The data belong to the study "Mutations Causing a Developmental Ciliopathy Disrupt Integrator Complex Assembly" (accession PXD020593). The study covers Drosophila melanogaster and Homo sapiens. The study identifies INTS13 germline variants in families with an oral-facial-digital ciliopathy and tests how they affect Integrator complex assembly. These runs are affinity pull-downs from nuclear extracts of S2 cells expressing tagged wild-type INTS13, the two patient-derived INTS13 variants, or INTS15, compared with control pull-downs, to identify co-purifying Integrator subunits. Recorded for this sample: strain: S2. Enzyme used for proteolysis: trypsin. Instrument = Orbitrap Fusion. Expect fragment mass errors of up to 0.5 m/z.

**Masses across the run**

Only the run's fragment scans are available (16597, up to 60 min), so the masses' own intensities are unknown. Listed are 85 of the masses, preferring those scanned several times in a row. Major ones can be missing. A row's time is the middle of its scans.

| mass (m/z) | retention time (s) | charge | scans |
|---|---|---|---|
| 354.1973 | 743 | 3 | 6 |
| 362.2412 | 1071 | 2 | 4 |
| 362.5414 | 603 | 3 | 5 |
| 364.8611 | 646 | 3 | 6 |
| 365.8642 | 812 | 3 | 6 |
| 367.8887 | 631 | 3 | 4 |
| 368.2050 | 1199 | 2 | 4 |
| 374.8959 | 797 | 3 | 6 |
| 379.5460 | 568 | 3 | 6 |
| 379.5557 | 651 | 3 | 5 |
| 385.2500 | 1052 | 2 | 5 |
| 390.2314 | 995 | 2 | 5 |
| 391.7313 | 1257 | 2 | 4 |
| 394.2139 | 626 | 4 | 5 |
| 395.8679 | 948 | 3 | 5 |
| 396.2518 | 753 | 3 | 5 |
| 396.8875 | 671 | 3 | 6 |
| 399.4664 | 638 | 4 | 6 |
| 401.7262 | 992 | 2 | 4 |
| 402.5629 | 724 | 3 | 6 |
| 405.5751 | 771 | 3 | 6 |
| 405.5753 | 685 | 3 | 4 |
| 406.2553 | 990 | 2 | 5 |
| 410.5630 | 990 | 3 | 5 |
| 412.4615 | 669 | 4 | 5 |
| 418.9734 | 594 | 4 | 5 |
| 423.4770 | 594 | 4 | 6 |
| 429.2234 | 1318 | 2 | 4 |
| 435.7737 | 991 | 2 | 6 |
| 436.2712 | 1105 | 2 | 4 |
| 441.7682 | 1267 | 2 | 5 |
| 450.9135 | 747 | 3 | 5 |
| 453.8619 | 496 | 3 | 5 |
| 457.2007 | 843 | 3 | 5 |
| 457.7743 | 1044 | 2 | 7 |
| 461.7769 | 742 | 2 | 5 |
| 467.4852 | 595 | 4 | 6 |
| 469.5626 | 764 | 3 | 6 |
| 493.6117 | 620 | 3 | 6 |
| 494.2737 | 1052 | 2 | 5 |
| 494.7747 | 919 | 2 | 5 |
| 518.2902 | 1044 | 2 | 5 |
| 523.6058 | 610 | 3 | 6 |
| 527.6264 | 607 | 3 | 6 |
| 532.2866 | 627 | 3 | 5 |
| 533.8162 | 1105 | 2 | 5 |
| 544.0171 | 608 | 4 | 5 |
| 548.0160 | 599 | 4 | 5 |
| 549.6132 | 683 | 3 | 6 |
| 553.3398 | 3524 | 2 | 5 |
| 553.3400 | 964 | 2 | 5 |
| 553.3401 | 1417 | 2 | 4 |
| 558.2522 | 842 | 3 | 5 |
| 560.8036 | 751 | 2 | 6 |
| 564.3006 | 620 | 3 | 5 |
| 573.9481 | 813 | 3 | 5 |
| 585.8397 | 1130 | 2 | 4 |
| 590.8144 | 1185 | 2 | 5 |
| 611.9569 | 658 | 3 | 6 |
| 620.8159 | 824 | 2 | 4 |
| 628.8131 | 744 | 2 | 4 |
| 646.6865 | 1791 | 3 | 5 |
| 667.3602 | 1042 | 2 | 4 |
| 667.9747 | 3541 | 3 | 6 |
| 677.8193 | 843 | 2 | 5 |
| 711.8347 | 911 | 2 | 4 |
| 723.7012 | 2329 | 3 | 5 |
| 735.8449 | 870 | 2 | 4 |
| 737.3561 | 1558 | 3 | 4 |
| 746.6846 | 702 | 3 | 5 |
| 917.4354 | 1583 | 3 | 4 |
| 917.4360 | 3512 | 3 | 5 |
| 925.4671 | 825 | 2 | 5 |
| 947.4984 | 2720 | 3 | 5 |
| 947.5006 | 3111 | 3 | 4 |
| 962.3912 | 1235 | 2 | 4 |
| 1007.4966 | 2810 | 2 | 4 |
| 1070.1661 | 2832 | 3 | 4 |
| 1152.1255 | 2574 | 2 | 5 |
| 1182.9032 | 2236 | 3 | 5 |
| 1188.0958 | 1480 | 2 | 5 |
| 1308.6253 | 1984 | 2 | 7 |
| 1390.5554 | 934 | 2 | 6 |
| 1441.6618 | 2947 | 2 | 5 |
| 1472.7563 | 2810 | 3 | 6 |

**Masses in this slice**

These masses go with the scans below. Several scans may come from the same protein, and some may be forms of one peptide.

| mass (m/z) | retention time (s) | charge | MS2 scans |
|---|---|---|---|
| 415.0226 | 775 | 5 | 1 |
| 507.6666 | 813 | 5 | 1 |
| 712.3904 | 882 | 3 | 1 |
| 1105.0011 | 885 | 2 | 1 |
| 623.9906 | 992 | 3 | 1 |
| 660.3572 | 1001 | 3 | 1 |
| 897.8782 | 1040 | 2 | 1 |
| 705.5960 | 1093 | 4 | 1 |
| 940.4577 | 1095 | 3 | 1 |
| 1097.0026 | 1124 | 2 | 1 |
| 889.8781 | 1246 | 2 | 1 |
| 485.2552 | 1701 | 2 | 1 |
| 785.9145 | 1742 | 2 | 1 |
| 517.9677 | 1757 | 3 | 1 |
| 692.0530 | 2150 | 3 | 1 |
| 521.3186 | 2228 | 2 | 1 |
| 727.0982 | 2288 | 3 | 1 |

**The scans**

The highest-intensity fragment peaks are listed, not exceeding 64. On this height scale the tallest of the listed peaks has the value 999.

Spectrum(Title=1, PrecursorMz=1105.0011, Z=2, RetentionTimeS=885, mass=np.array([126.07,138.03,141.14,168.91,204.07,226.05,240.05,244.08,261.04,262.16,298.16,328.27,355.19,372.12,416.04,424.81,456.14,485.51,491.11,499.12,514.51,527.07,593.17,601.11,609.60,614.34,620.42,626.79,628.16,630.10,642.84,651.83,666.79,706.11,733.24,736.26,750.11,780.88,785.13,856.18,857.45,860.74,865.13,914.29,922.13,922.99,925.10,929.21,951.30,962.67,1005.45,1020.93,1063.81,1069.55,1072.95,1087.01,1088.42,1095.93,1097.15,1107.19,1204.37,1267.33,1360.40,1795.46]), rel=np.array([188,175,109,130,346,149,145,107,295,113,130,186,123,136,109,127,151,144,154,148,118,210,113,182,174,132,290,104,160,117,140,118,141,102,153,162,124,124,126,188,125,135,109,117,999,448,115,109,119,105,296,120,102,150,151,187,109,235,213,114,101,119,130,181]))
Rank 1: APETQTEVSNM(+15.99)SANIETENK - very strong
From: Coilin (coil, A1Z7A8)
Identified fragments: b2 (168.91); y2-NH3 (244.08); y2 (261.04); b3 (298.16); y3-H2O (372.12); y4 (491.11); a5 (499.12); b5 (527.07); b6 (628.16); y6 (733.24); b8 (856.18); y9 (1005.45); y18²⁺ (1020.93); y19²⁺ (1069.55); prec-H2O²⁺ (1095.93); b11 (1204.37)

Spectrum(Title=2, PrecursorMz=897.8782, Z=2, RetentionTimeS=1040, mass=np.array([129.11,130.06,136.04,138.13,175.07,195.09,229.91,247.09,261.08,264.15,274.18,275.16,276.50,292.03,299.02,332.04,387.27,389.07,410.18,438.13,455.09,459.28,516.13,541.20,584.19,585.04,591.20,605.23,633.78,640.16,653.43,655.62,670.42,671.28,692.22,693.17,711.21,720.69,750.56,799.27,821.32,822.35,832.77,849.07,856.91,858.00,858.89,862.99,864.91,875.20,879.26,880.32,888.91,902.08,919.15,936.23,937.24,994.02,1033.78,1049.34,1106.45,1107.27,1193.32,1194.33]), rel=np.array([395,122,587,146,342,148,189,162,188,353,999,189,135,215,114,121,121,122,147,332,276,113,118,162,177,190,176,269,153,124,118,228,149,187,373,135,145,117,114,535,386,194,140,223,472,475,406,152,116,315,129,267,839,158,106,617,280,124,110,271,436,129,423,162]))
Rank 1: QYYM(+15.99)SGLDESSEDVR - very strong
From: Coilin (coil, A1Z7A8)
Identified fragments: Y immonium (136.04); y1 (175.07); a2 (264.15); y2 (274.18); b2 (292.03); y3 (389.07); b3-NH3 (438.13); b3 (455.09); b4-H2O (584.19); b4-NH3 (585.04); y5 (605.23); y6 (692.22); y6 iso1 (693.17); y7 (821.32); y7 iso1 (822.35); prec-H2O²⁺ (888.91); y8 (936.23); y8 iso1 (937.24); y9 (1049.34); y10 (1106.45); y10 iso1 (1107.27); y11 (1193.32); y11 iso1 (1194.33)

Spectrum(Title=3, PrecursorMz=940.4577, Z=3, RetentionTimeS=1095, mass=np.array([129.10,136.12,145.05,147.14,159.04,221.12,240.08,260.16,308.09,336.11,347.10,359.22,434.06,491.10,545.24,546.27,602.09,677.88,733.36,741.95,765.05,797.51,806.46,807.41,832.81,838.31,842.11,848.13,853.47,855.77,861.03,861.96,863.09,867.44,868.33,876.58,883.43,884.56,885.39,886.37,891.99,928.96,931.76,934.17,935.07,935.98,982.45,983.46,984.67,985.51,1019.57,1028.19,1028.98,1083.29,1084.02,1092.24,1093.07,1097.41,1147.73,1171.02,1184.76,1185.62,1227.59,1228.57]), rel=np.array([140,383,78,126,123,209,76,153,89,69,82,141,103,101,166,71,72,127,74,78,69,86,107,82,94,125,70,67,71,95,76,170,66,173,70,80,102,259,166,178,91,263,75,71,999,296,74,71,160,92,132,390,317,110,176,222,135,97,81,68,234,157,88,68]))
Rank 1: YGSGSGQQSVTGVEQKEDVNSHWVIK - very strong
From: GH21273p (BEST:LD29996, Q9VNA3)
Identified fragments: y1-H2O (129.10); Y immonium (136.12); y1 (147.14); W immonium (159.04); b2 (221.12); y2 (260.16); b3 (308.09); b4-H2O (347.10); y3 (359.22); b5-H2O (434.06); b6-H2O (491.10); y4 (545.24); y4 iso1 (546.27); y11²⁺ (677.88); b15²⁺ (733.36); y12²⁺ (741.95); b16²⁺ or y13-H2O²⁺ (797.51); y13²⁺ (806.46); y23³⁺ (838.31); y14²⁺ (855.77); b17²⁺ (861.96); y24³⁺ (867.44); y7 (883.43); y15²⁺ (884.56); b25³⁺ (891.99); y16²⁺ (935.07); y8 (982.45); y17²⁺ (984.67); y18²⁺ (1028.19); y19²⁺ (1092.24); y9 (1097.41); y21²⁺ (1184.76)

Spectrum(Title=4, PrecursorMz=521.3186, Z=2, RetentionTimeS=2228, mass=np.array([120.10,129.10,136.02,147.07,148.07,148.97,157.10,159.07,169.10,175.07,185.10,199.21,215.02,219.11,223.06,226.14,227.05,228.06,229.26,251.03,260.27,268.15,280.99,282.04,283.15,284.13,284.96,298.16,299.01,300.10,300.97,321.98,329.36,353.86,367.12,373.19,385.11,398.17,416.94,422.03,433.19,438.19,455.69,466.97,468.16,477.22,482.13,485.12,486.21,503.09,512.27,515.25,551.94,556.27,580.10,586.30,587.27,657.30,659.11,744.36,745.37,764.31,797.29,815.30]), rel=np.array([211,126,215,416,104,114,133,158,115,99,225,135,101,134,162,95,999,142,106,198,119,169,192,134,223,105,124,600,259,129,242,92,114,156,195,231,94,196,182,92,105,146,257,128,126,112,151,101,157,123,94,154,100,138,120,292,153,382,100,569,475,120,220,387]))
Rank 1: (+42.01)-ALASAAAALLK - very strong
From: SD21944p (CG9646, Q8MSQ2)
Identified fragments: y1 (147.07); b2 (227.05); b3 (298.16); y7²⁺ (329.36); b4-H2O (367.12); y3 (373.19); b4 (385.11); b5-H2O (438.19); prec-H2O²⁺ (512.27); y5 (515.25); y6 (586.30); y7 (657.30); y8 (744.36); b9-H2O (764.31); y9 (815.30)

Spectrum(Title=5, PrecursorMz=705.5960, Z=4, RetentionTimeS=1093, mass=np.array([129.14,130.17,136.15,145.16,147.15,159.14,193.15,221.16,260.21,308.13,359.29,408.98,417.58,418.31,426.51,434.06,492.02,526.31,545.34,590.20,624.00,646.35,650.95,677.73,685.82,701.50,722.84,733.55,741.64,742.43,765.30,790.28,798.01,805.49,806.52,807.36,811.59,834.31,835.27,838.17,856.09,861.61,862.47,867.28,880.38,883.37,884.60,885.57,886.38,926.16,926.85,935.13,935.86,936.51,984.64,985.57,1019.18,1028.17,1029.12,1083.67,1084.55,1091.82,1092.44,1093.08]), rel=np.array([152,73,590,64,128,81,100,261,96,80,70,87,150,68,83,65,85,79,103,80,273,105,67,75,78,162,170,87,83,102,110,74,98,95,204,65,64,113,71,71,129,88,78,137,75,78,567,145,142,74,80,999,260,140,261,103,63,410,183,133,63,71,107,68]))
Same neutral mass as scan 3, in a different charge state and at about the same time. Recurring here: scan 3's y13²⁺, y14²⁺, y15²⁺, y16²⁺, y17²⁺, y18²⁺, y23³⁺ and y24³⁺.
Rank 1: YGSGSGQQSVTGVEQKEDVNSHWVIK - very strong
From: GH21273p (BEST:LD29996, Q9VNA3)
Identified fragments: y1-H2O (129.14); Y immonium (136.15); y1 (147.15); W immonium (159.14); a2 (193.15); b2 (221.16); y2 (260.21); b3 (308.13); y3 (359.29); y8²⁺ (492.02); y4 (545.34); y15³⁺ (590.20); y16³⁺ (624.00); y18³⁺ (685.82); prec-H2O⁴⁺ (701.50); b15²⁺ (733.55); b8 (765.30); y21³⁺ (790.28); y13²⁺ (806.52); b9-H2O (834.31); y23³⁺ (838.17); y14²⁺ (856.09); y24³⁺ (867.28); y7 (883.37); y15²⁺ (884.60); y16-H2O²⁺ (926.16); y16²⁺ (935.13); y17²⁺ (984.64); y18-H2O²⁺ (1019.18); y18²⁺ (1028.17); b12-NH3 or y19²⁺ (1092.44)

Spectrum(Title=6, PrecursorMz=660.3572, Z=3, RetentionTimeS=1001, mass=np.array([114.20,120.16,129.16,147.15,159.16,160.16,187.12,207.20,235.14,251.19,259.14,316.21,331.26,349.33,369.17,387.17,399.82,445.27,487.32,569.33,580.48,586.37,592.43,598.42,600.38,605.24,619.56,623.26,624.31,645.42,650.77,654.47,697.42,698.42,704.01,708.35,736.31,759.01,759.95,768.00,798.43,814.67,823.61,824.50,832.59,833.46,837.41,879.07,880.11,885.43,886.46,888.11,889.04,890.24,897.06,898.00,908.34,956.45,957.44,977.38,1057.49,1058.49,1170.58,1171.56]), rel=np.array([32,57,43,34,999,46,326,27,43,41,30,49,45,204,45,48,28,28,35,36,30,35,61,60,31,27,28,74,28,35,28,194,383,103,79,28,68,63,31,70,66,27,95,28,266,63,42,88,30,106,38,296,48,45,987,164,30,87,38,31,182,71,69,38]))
Rank 1: SVEEQVHLTASTPLRPSK - very strong
From: Coilin (coil, A1Z7A8)
Identified fragments: y1 (147.15); a2 (159.16); b2 (187.12); b3 (316.21); y3 (331.26); y6²⁺ (349.33); y4 (487.32); y5 (600.38); y6 (697.42); y6 iso1 (698.42); y13²⁺ (704.01); y14²⁺ (768.00); y7 (798.43); y15-H2O²⁺ (823.61); y15²⁺ (832.59); y8 (885.43); y8 iso1 (886.46); y16-H2O²⁺ (888.11); y16²⁺ (897.06); y9 (956.45); y9 iso1 (957.44); y10 (1057.49); y10 iso1 (1058.49); y11 (1170.58); y11 iso1 (1171.56)

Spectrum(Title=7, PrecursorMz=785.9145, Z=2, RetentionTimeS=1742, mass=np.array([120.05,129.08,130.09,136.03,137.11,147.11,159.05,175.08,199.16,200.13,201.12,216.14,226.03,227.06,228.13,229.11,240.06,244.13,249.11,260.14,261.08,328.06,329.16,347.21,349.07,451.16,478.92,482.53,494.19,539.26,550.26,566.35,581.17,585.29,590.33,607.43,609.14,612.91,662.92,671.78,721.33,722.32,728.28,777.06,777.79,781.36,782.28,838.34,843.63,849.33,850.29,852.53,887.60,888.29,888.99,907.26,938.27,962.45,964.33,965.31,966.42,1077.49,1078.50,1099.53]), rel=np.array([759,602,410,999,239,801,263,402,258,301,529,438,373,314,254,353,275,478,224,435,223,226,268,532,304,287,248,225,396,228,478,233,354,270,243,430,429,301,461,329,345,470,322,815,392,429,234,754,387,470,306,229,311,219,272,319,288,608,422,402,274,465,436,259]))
Rank 1: DLQDHIQNLFSLK - very strong
From: Coilin (coil, A1Z7A8)
Identified fragments: F immonium (120.05); y1-H2O (129.08); y1 (147.11); a2 (201.12); b2 (229.11); y2 (260.14); a3 or y3-H2O (329.16); y3 (347.21); y4 (494.19); b9²⁺ (539.26); y9²⁺ (550.26); y5-NH3 (590.33); y5 (607.43); b5 (609.14); y11²⁺ (671.78); y6 (721.33); b6 (722.32); y12²⁺ (728.28); prec-H2O²⁺ (777.06); y7 (849.33); y8 (962.45); b8 (964.33); b9 (1077.49); y9 (1099.53)

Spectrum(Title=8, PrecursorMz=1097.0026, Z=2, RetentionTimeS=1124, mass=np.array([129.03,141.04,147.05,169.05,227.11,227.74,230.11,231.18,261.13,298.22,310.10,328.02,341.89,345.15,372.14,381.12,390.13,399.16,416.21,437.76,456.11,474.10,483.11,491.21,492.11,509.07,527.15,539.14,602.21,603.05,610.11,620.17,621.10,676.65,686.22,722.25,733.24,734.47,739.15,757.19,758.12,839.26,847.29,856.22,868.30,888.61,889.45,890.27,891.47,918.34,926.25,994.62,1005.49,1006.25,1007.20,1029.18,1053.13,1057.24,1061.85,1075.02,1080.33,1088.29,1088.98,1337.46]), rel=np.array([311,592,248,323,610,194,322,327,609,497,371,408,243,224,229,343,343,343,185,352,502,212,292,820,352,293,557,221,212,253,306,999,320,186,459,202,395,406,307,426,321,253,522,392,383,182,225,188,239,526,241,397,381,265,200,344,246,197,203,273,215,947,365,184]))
Compared with scan 1, the neutral mass is about 16.00 Da lighter. Recurring here: scan 1's b2, b5, b8, y2, y4, y6 and y9. Shifted by that mass, divided by the ion's charge: scan 1's y19²⁺ to 1061.85.
Rank 1: APETQTEVSNMSANIETENK - very strong
From: Coilin (coil, A1Z7A8)
Identified fragments: y1-H2O (129.03); a2 (141.04); y1 (147.05); b2 (169.05); y2 (261.13); y3-H2O (372.14); b4-H2O (381.12); y3 (390.13); b4 (399.16); y4-NH3 (474.10); y4 (491.21); y4 iso1 (492.11); b5-H2O (509.07); b5 (527.15); y5-H2O (602.21); b6-H2O (610.11); y5 (620.17); y5 iso1 (621.10); y6 (733.24); b7-H2O (739.15); b7 (757.19); b8-NH3 (839.26); y7 (847.29); b8 (856.22); y8 (918.34); b9-NH3 (926.25); y9 (1005.49); b10 (1057.24); y19²⁺ (1061.85); y12 (1337.46)

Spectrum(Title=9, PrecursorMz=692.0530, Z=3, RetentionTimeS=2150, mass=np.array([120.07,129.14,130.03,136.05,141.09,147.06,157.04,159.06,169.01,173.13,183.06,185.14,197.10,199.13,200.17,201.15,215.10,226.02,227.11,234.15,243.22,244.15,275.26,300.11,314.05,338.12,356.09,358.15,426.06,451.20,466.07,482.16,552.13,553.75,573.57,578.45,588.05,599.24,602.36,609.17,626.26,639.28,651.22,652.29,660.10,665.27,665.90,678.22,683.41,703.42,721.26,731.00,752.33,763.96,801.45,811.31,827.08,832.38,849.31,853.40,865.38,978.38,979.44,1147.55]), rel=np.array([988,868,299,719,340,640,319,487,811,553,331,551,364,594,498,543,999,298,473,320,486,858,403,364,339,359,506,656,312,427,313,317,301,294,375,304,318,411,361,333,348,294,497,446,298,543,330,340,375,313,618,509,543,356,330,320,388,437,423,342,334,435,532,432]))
Rank 1: ELILISLVSQEQSLYNPK - very strong
From: RE44946p (CG8765, Q6NNV5)
Identified fragments: Y immonium (136.05); y1 (147.06); a2 (215.10); y2-H2O or b2-NH3 (226.02); b2 (243.22); y2 (244.15); b3 (356.09); y3 (358.15); y9²⁺ (553.75); y12²⁺ (703.42); y6 (721.26); y7 (849.31); y8 (978.38)

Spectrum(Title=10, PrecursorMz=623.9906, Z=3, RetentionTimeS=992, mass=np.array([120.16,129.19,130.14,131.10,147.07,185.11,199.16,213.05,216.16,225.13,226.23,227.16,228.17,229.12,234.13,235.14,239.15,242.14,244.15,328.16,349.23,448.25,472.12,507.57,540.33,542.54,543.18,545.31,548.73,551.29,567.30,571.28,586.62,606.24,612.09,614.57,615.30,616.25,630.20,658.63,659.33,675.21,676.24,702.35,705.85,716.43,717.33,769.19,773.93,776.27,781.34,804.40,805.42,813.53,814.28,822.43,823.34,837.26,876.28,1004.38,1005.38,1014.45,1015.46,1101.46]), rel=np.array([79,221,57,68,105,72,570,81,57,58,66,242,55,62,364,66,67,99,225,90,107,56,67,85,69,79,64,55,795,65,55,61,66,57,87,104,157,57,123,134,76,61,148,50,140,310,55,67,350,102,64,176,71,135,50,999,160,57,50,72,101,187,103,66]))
Rank 1: ILPDDGSASPIKNNVDSK - very strong
From: Coilin (coil, A1Z7A8)
Identified fragments: y1 (147.07); a2 (199.16); y2-H2O (216.16); b2 (227.16); y2 (234.13); y3 (349.23); y4 (448.25); y9²⁺ (507.57); y5-NH3 (545.31); y16³⁺ (548.73); y10²⁺ (551.29); y12²⁺ (630.20); y13²⁺ (658.63); y6 (676.24); y14²⁺ (716.43); y15²⁺ (773.93); y7 (804.40); y7 iso1 (805.42); y16-H2O²⁺ (813.53); y16²⁺ (822.43); y9 (1014.45); y9 iso1 (1015.46); y10 (1101.46)

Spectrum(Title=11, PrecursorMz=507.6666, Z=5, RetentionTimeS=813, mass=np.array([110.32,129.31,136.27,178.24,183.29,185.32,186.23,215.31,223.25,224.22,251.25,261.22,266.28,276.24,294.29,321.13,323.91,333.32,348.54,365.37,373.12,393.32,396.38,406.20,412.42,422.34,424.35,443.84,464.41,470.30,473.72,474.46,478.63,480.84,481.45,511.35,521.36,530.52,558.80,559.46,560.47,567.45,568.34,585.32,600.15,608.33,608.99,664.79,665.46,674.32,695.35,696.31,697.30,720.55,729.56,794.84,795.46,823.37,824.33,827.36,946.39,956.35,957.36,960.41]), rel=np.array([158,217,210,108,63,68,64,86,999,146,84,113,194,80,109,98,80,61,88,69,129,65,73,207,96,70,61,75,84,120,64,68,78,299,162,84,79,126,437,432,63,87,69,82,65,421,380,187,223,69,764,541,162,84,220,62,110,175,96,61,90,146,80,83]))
Rank 1: SYGRPISGQMEIVGVHKPQHGTR - very strong
From: GH21273p (BEST:LD29996, Q9VNA3)
Identified fragments: Y immonium (136.27); a2 (223.25); b2 (251.25); y2 (276.24); y3 (333.32); y11³⁺ (406.20); y7²⁺ (412.42); y12³⁺ (443.84); b4 (464.41); y4 (470.30); b9²⁺ (473.72); y8²⁺ or y13-H2O³⁺ (480.84); y10²⁺ (558.80); y11²⁺ (608.33); y12²⁺ (664.79); b6 (674.32); y6 (695.35); y13-H2O²⁺ (720.55); y13²⁺ or b14-H2O²⁺ (729.56); y14²⁺ (794.84); y7 (823.37); y7 iso1 (824.33); b9 (946.39); y8 (960.41)

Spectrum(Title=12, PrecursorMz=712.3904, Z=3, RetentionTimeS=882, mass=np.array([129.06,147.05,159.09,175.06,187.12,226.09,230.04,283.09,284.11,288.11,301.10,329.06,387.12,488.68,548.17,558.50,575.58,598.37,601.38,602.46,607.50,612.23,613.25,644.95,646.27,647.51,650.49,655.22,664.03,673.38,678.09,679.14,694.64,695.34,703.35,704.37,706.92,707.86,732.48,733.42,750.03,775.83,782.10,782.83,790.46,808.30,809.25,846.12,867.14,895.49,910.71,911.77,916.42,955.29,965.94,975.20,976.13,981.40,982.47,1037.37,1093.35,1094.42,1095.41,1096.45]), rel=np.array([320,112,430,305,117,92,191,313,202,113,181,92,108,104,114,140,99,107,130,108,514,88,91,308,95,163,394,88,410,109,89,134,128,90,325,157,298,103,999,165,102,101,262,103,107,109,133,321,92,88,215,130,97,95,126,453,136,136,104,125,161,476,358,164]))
Against scan 6, the neutral mass is about 156.10 Da heavier. Recurring here: scan 6's b2. Shifted by that mass, divided by the ion's charge: that scan's y13²⁺ to 782.10 (y14²⁺ here), y14²⁺ to 846.12 (y15²⁺ here), y15²⁺ to 910.71 (y16²⁺ here), y16²⁺ to 975.20 (y17²⁺ here).
Rank 1: SVEEQVHLTASTPLRPSKR - very strong
From: Coilin (coil, A1Z7A8)
Identified fragments: a2 (159.09); y1 (175.06); b2 (187.12); a3 (288.11); y11²⁺ or y16³⁺ (607.50); y17³⁺ (650.49); y12²⁺ (664.03); y13²⁺ (732.48); y14²⁺ (782.10); b7 (809.25); y15²⁺ (846.12); y16²⁺ (910.71); y17²⁺ (975.20); b18²⁺ (981.40); b10 (1094.42); b10 iso1 (1095.41)

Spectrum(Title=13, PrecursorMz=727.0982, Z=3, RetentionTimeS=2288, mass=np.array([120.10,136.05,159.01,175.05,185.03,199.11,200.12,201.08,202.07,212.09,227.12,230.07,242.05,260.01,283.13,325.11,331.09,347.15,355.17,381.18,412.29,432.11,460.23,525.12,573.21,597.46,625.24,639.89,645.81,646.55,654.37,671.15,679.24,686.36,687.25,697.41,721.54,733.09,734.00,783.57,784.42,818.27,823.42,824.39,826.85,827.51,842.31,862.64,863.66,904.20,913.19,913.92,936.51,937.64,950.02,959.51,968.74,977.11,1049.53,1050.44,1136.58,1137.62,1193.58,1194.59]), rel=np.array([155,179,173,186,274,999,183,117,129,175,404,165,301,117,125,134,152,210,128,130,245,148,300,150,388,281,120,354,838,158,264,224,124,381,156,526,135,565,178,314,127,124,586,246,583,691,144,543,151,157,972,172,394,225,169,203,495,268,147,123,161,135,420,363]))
Rank 1: LLQTASTASLGSLLHLLLTAR - very strong
From: RE24895p (Q86NR3)
Identified fragments: y1 (175.05); a2 (199.11); b2 (227.12); y3 (347.15); b3 (355.17); y7²⁺ (412.29); y4 (460.23); y5 (573.21); y11²⁺ (597.46); y12²⁺ (654.37); y6 (686.36); y6 iso1 (687.25); y13²⁺ (697.41); y14²⁺ (733.09); y15²⁺ (783.57); y7 (823.42); y7 iso1 (824.39); y16²⁺ (826.85); y17²⁺ (862.64); y18²⁺ (913.19); y8 (936.51); y8 iso1 (937.64); y19²⁺ (977.11); y9 (1049.53); y9 iso1 (1050.44); y10 (1136.58); y10 iso1 (1137.62); y11 (1193.58); y11 iso1 (1194.59)

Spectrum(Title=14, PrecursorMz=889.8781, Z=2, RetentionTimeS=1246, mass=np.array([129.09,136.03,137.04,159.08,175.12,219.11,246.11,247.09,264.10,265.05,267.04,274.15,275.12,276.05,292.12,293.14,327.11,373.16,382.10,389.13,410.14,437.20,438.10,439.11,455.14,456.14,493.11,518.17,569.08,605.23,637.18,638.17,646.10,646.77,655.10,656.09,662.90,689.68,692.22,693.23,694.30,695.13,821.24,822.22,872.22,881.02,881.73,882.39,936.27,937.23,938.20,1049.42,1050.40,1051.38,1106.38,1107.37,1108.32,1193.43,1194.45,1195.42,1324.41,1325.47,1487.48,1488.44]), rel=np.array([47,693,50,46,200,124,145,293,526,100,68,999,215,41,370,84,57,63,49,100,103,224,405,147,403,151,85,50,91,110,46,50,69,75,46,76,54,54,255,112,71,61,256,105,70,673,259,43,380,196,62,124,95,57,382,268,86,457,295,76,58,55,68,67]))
Relative to scan 2, the neutral mass is about 16.00 Da lighter. Recurring here: that scan's y3, y5, y6, y7, y8, y9, y10 and y11.
Rank 1: QYYMSGLDESSEDVR - very strong
From: Coilin (coil, A1Z7A8)
Identified fragments: Y immonium (136.03); y1 (175.12); a2 (264.10); y2 (274.15); b2 (292.12); y3 (389.13); b3-H2O (437.20); b3-NH3 (438.10); b3-NH3 iso1 (439.11); b3 (455.14); b3 iso1 (456.14); y4 (518.17); b4-NH3 (569.08); y5 (605.23); b5-H2O (655.10); b5-NH3 (656.09); y12²⁺ (662.90); y6 (692.22); y6 iso1 (693.23); y7 (821.24); y7 iso1 (822.22); prec-H2O²⁺ (881.02); y8 (936.27); y8 iso1 (937.23); y9 (1049.42); y9 iso1 (1050.40); y10 (1106.38); y10 iso1 (1107.37); y11 (1193.43); y11 iso1 (1194.45); y12 (1324.41); y12 iso1 (1325.47)

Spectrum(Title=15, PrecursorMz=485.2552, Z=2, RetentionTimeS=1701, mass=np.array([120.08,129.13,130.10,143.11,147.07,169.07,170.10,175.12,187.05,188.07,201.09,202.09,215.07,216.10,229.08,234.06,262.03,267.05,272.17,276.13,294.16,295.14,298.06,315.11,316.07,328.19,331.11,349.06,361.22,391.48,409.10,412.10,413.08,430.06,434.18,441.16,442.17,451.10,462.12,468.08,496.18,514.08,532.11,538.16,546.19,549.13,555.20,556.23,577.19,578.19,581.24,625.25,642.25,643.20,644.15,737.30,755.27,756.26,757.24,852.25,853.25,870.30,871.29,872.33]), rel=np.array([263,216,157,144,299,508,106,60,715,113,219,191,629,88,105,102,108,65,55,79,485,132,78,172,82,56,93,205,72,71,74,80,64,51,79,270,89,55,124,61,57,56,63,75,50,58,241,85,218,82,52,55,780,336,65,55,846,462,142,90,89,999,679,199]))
Rank 1: VDLSNFFK - very strong
From: Coilin (coil, A1Z7A8)
Identified fragments: F immonium (120.08); y1 (147.07); a2 (187.05); b2 (215.07); y2-H2O (276.13); y2 (294.16); b3 (328.19); y3 (441.16); y3 iso1 (442.17); y4-NH3 (538.16); y4 (555.20); y4 iso1 (556.23); y5-NH3 (625.25); y5 (642.25); y5 iso1 (643.20); y6-H2O (737.30); y6 (755.27); y6 iso1 (756.26); y7 (870.30); y7 iso1 (871.29)

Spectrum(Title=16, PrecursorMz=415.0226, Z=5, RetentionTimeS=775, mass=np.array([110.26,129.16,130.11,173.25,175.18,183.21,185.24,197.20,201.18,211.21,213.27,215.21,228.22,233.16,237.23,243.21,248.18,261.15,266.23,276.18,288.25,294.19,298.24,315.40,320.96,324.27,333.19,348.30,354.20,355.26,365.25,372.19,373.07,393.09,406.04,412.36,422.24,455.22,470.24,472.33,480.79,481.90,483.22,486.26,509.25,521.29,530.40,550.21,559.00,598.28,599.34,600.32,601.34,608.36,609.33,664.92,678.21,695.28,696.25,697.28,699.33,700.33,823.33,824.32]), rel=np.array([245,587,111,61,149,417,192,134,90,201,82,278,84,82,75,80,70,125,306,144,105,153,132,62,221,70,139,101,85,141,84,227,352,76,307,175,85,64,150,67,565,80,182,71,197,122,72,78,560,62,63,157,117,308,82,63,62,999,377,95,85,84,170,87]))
Against scan 11, the neutral mass is about 463.22 Da lighter. The peaks in common include scan 11's y4, y6, y7, y7²⁺, y10²⁺, y11²⁺, y11³⁺ and y12²⁺. Shifted by that mass: that scan's b6 to 211.21 (b2 here), b9 to 483.22 (b5 here).
Rank 1: PISGQMEIVGVHKPQHGTR - very strong
From: GH21273p (BEST:LD29996, Q9VNA3)
Identified fragments: H immonium (110.26); y1 (175.18); a2 (183.21); b2 (211.21); y2 (276.18); b3 (298.24); y3 (333.19); y9³⁺ (354.20); b4 (355.26); y10³⁺ (373.07); y11³⁺ (406.04); y7²⁺ (412.36); a5 (455.22); y4 (470.24); y8²⁺ or y13-H2O³⁺ (480.79); b5 (483.22); y10²⁺ (559.00); y5 (598.28); y11²⁺ (608.36); y12²⁺ (664.92); y6 (695.28); y6 iso1 (696.25); y7 (823.33); y7 iso1 (824.32)

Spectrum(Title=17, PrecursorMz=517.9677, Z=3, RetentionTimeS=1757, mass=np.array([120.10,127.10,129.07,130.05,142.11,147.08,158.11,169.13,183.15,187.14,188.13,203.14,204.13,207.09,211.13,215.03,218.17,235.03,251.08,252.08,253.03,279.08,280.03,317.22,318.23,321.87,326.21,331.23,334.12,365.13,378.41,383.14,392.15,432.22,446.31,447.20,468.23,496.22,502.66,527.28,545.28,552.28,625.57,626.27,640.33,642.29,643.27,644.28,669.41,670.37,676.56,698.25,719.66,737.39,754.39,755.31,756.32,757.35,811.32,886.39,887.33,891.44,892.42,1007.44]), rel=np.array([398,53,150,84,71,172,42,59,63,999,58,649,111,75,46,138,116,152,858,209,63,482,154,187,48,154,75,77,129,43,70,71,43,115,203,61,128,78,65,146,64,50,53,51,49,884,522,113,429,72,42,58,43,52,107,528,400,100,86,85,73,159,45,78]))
Rank 1: DVSFVIHNLPVIAK - very strong
From: Inactive selenide, water dikinase-like protein (Sps1, O18373)
Identified fragments: F immonium (120.10); y1-H2O (129.07); y1 (147.08); a2 (187.14); b2 (215.03); y2 (218.17); y3 (331.23); y8²⁺ (446.31); y5 (527.28); y10²⁺ (552.28); y6 (640.33); y12²⁺ (669.41); y7-NH3 (737.39); y7 (754.39); y8 (891.44); y8 iso1 (892.42); b9-H2O (1007.44)

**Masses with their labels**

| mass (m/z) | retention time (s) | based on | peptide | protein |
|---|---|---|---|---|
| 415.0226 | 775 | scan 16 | PISGQMEIVGVHKPQHGTR | GH21273p (Q9VNA3) |
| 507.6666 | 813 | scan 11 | SYGRPISGQMEIVGVHKPQHGTR | GH21273p (Q9VNA3) |
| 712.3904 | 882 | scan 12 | SVEEQVHLTASTPLRPSKR | coil |
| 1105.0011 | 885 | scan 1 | APETQTEVSNM(+15.99)SANIETENK | coil |
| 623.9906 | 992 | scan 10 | ILPDDGSASPIKNNVDSK | coil |
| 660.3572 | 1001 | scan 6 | SVEEQVHLTASTPLRPSK | coil |
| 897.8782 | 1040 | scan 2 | QYYM(+15.99)SGLDESSEDVR | coil |
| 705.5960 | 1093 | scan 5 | YGSGSGQQSVTGVEQKEDVNSHWVIK | GH21273p (Q9VNA3) |
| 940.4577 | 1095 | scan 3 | YGSGSGQQSVTGVEQKEDVNSHWVIK | GH21273p (Q9VNA3) |
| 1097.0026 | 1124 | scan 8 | APETQTEVSNMSANIETENK | coil |
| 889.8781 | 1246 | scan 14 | QYYMSGLDESSEDVR | coil |
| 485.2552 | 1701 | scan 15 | VDLSNFFK | coil |
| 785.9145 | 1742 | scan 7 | DLQDHIQNLFSLK | coil |
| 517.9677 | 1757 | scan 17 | DVSFVIHNLPVIAK | Sps1 |
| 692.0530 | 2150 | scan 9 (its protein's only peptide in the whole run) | ELILISLVSQEQSLYNPK | RE44946p (Q6NNV5) (rests on one peptide) |
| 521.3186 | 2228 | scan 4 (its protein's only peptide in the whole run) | (+42.01)-ALASAAAALLK | SD21944p (Q8MSQ2) (rests on one peptide) |
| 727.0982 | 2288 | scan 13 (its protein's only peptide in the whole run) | LLQTASTASLGSLLHLLLTAR | RE24895p (Q86NR3) (rests on one peptide) |

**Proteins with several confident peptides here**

- Scans 1, 2, 6, 7, 8, 10, 12, 14 and 15: 7 peptides of Coilin (coil, A1Z7A8). These scans cover residues 8-15, 34-46, 102-120, 166-185, 459-476 and 600-614 of its 634 residues.
- Scans 3, 5, 11 and 16: 3 peptides of GH21273p (BEST:LD29996, Q9VNA3). These scans cover residues 51-76 and 168-190 of its 216 residues.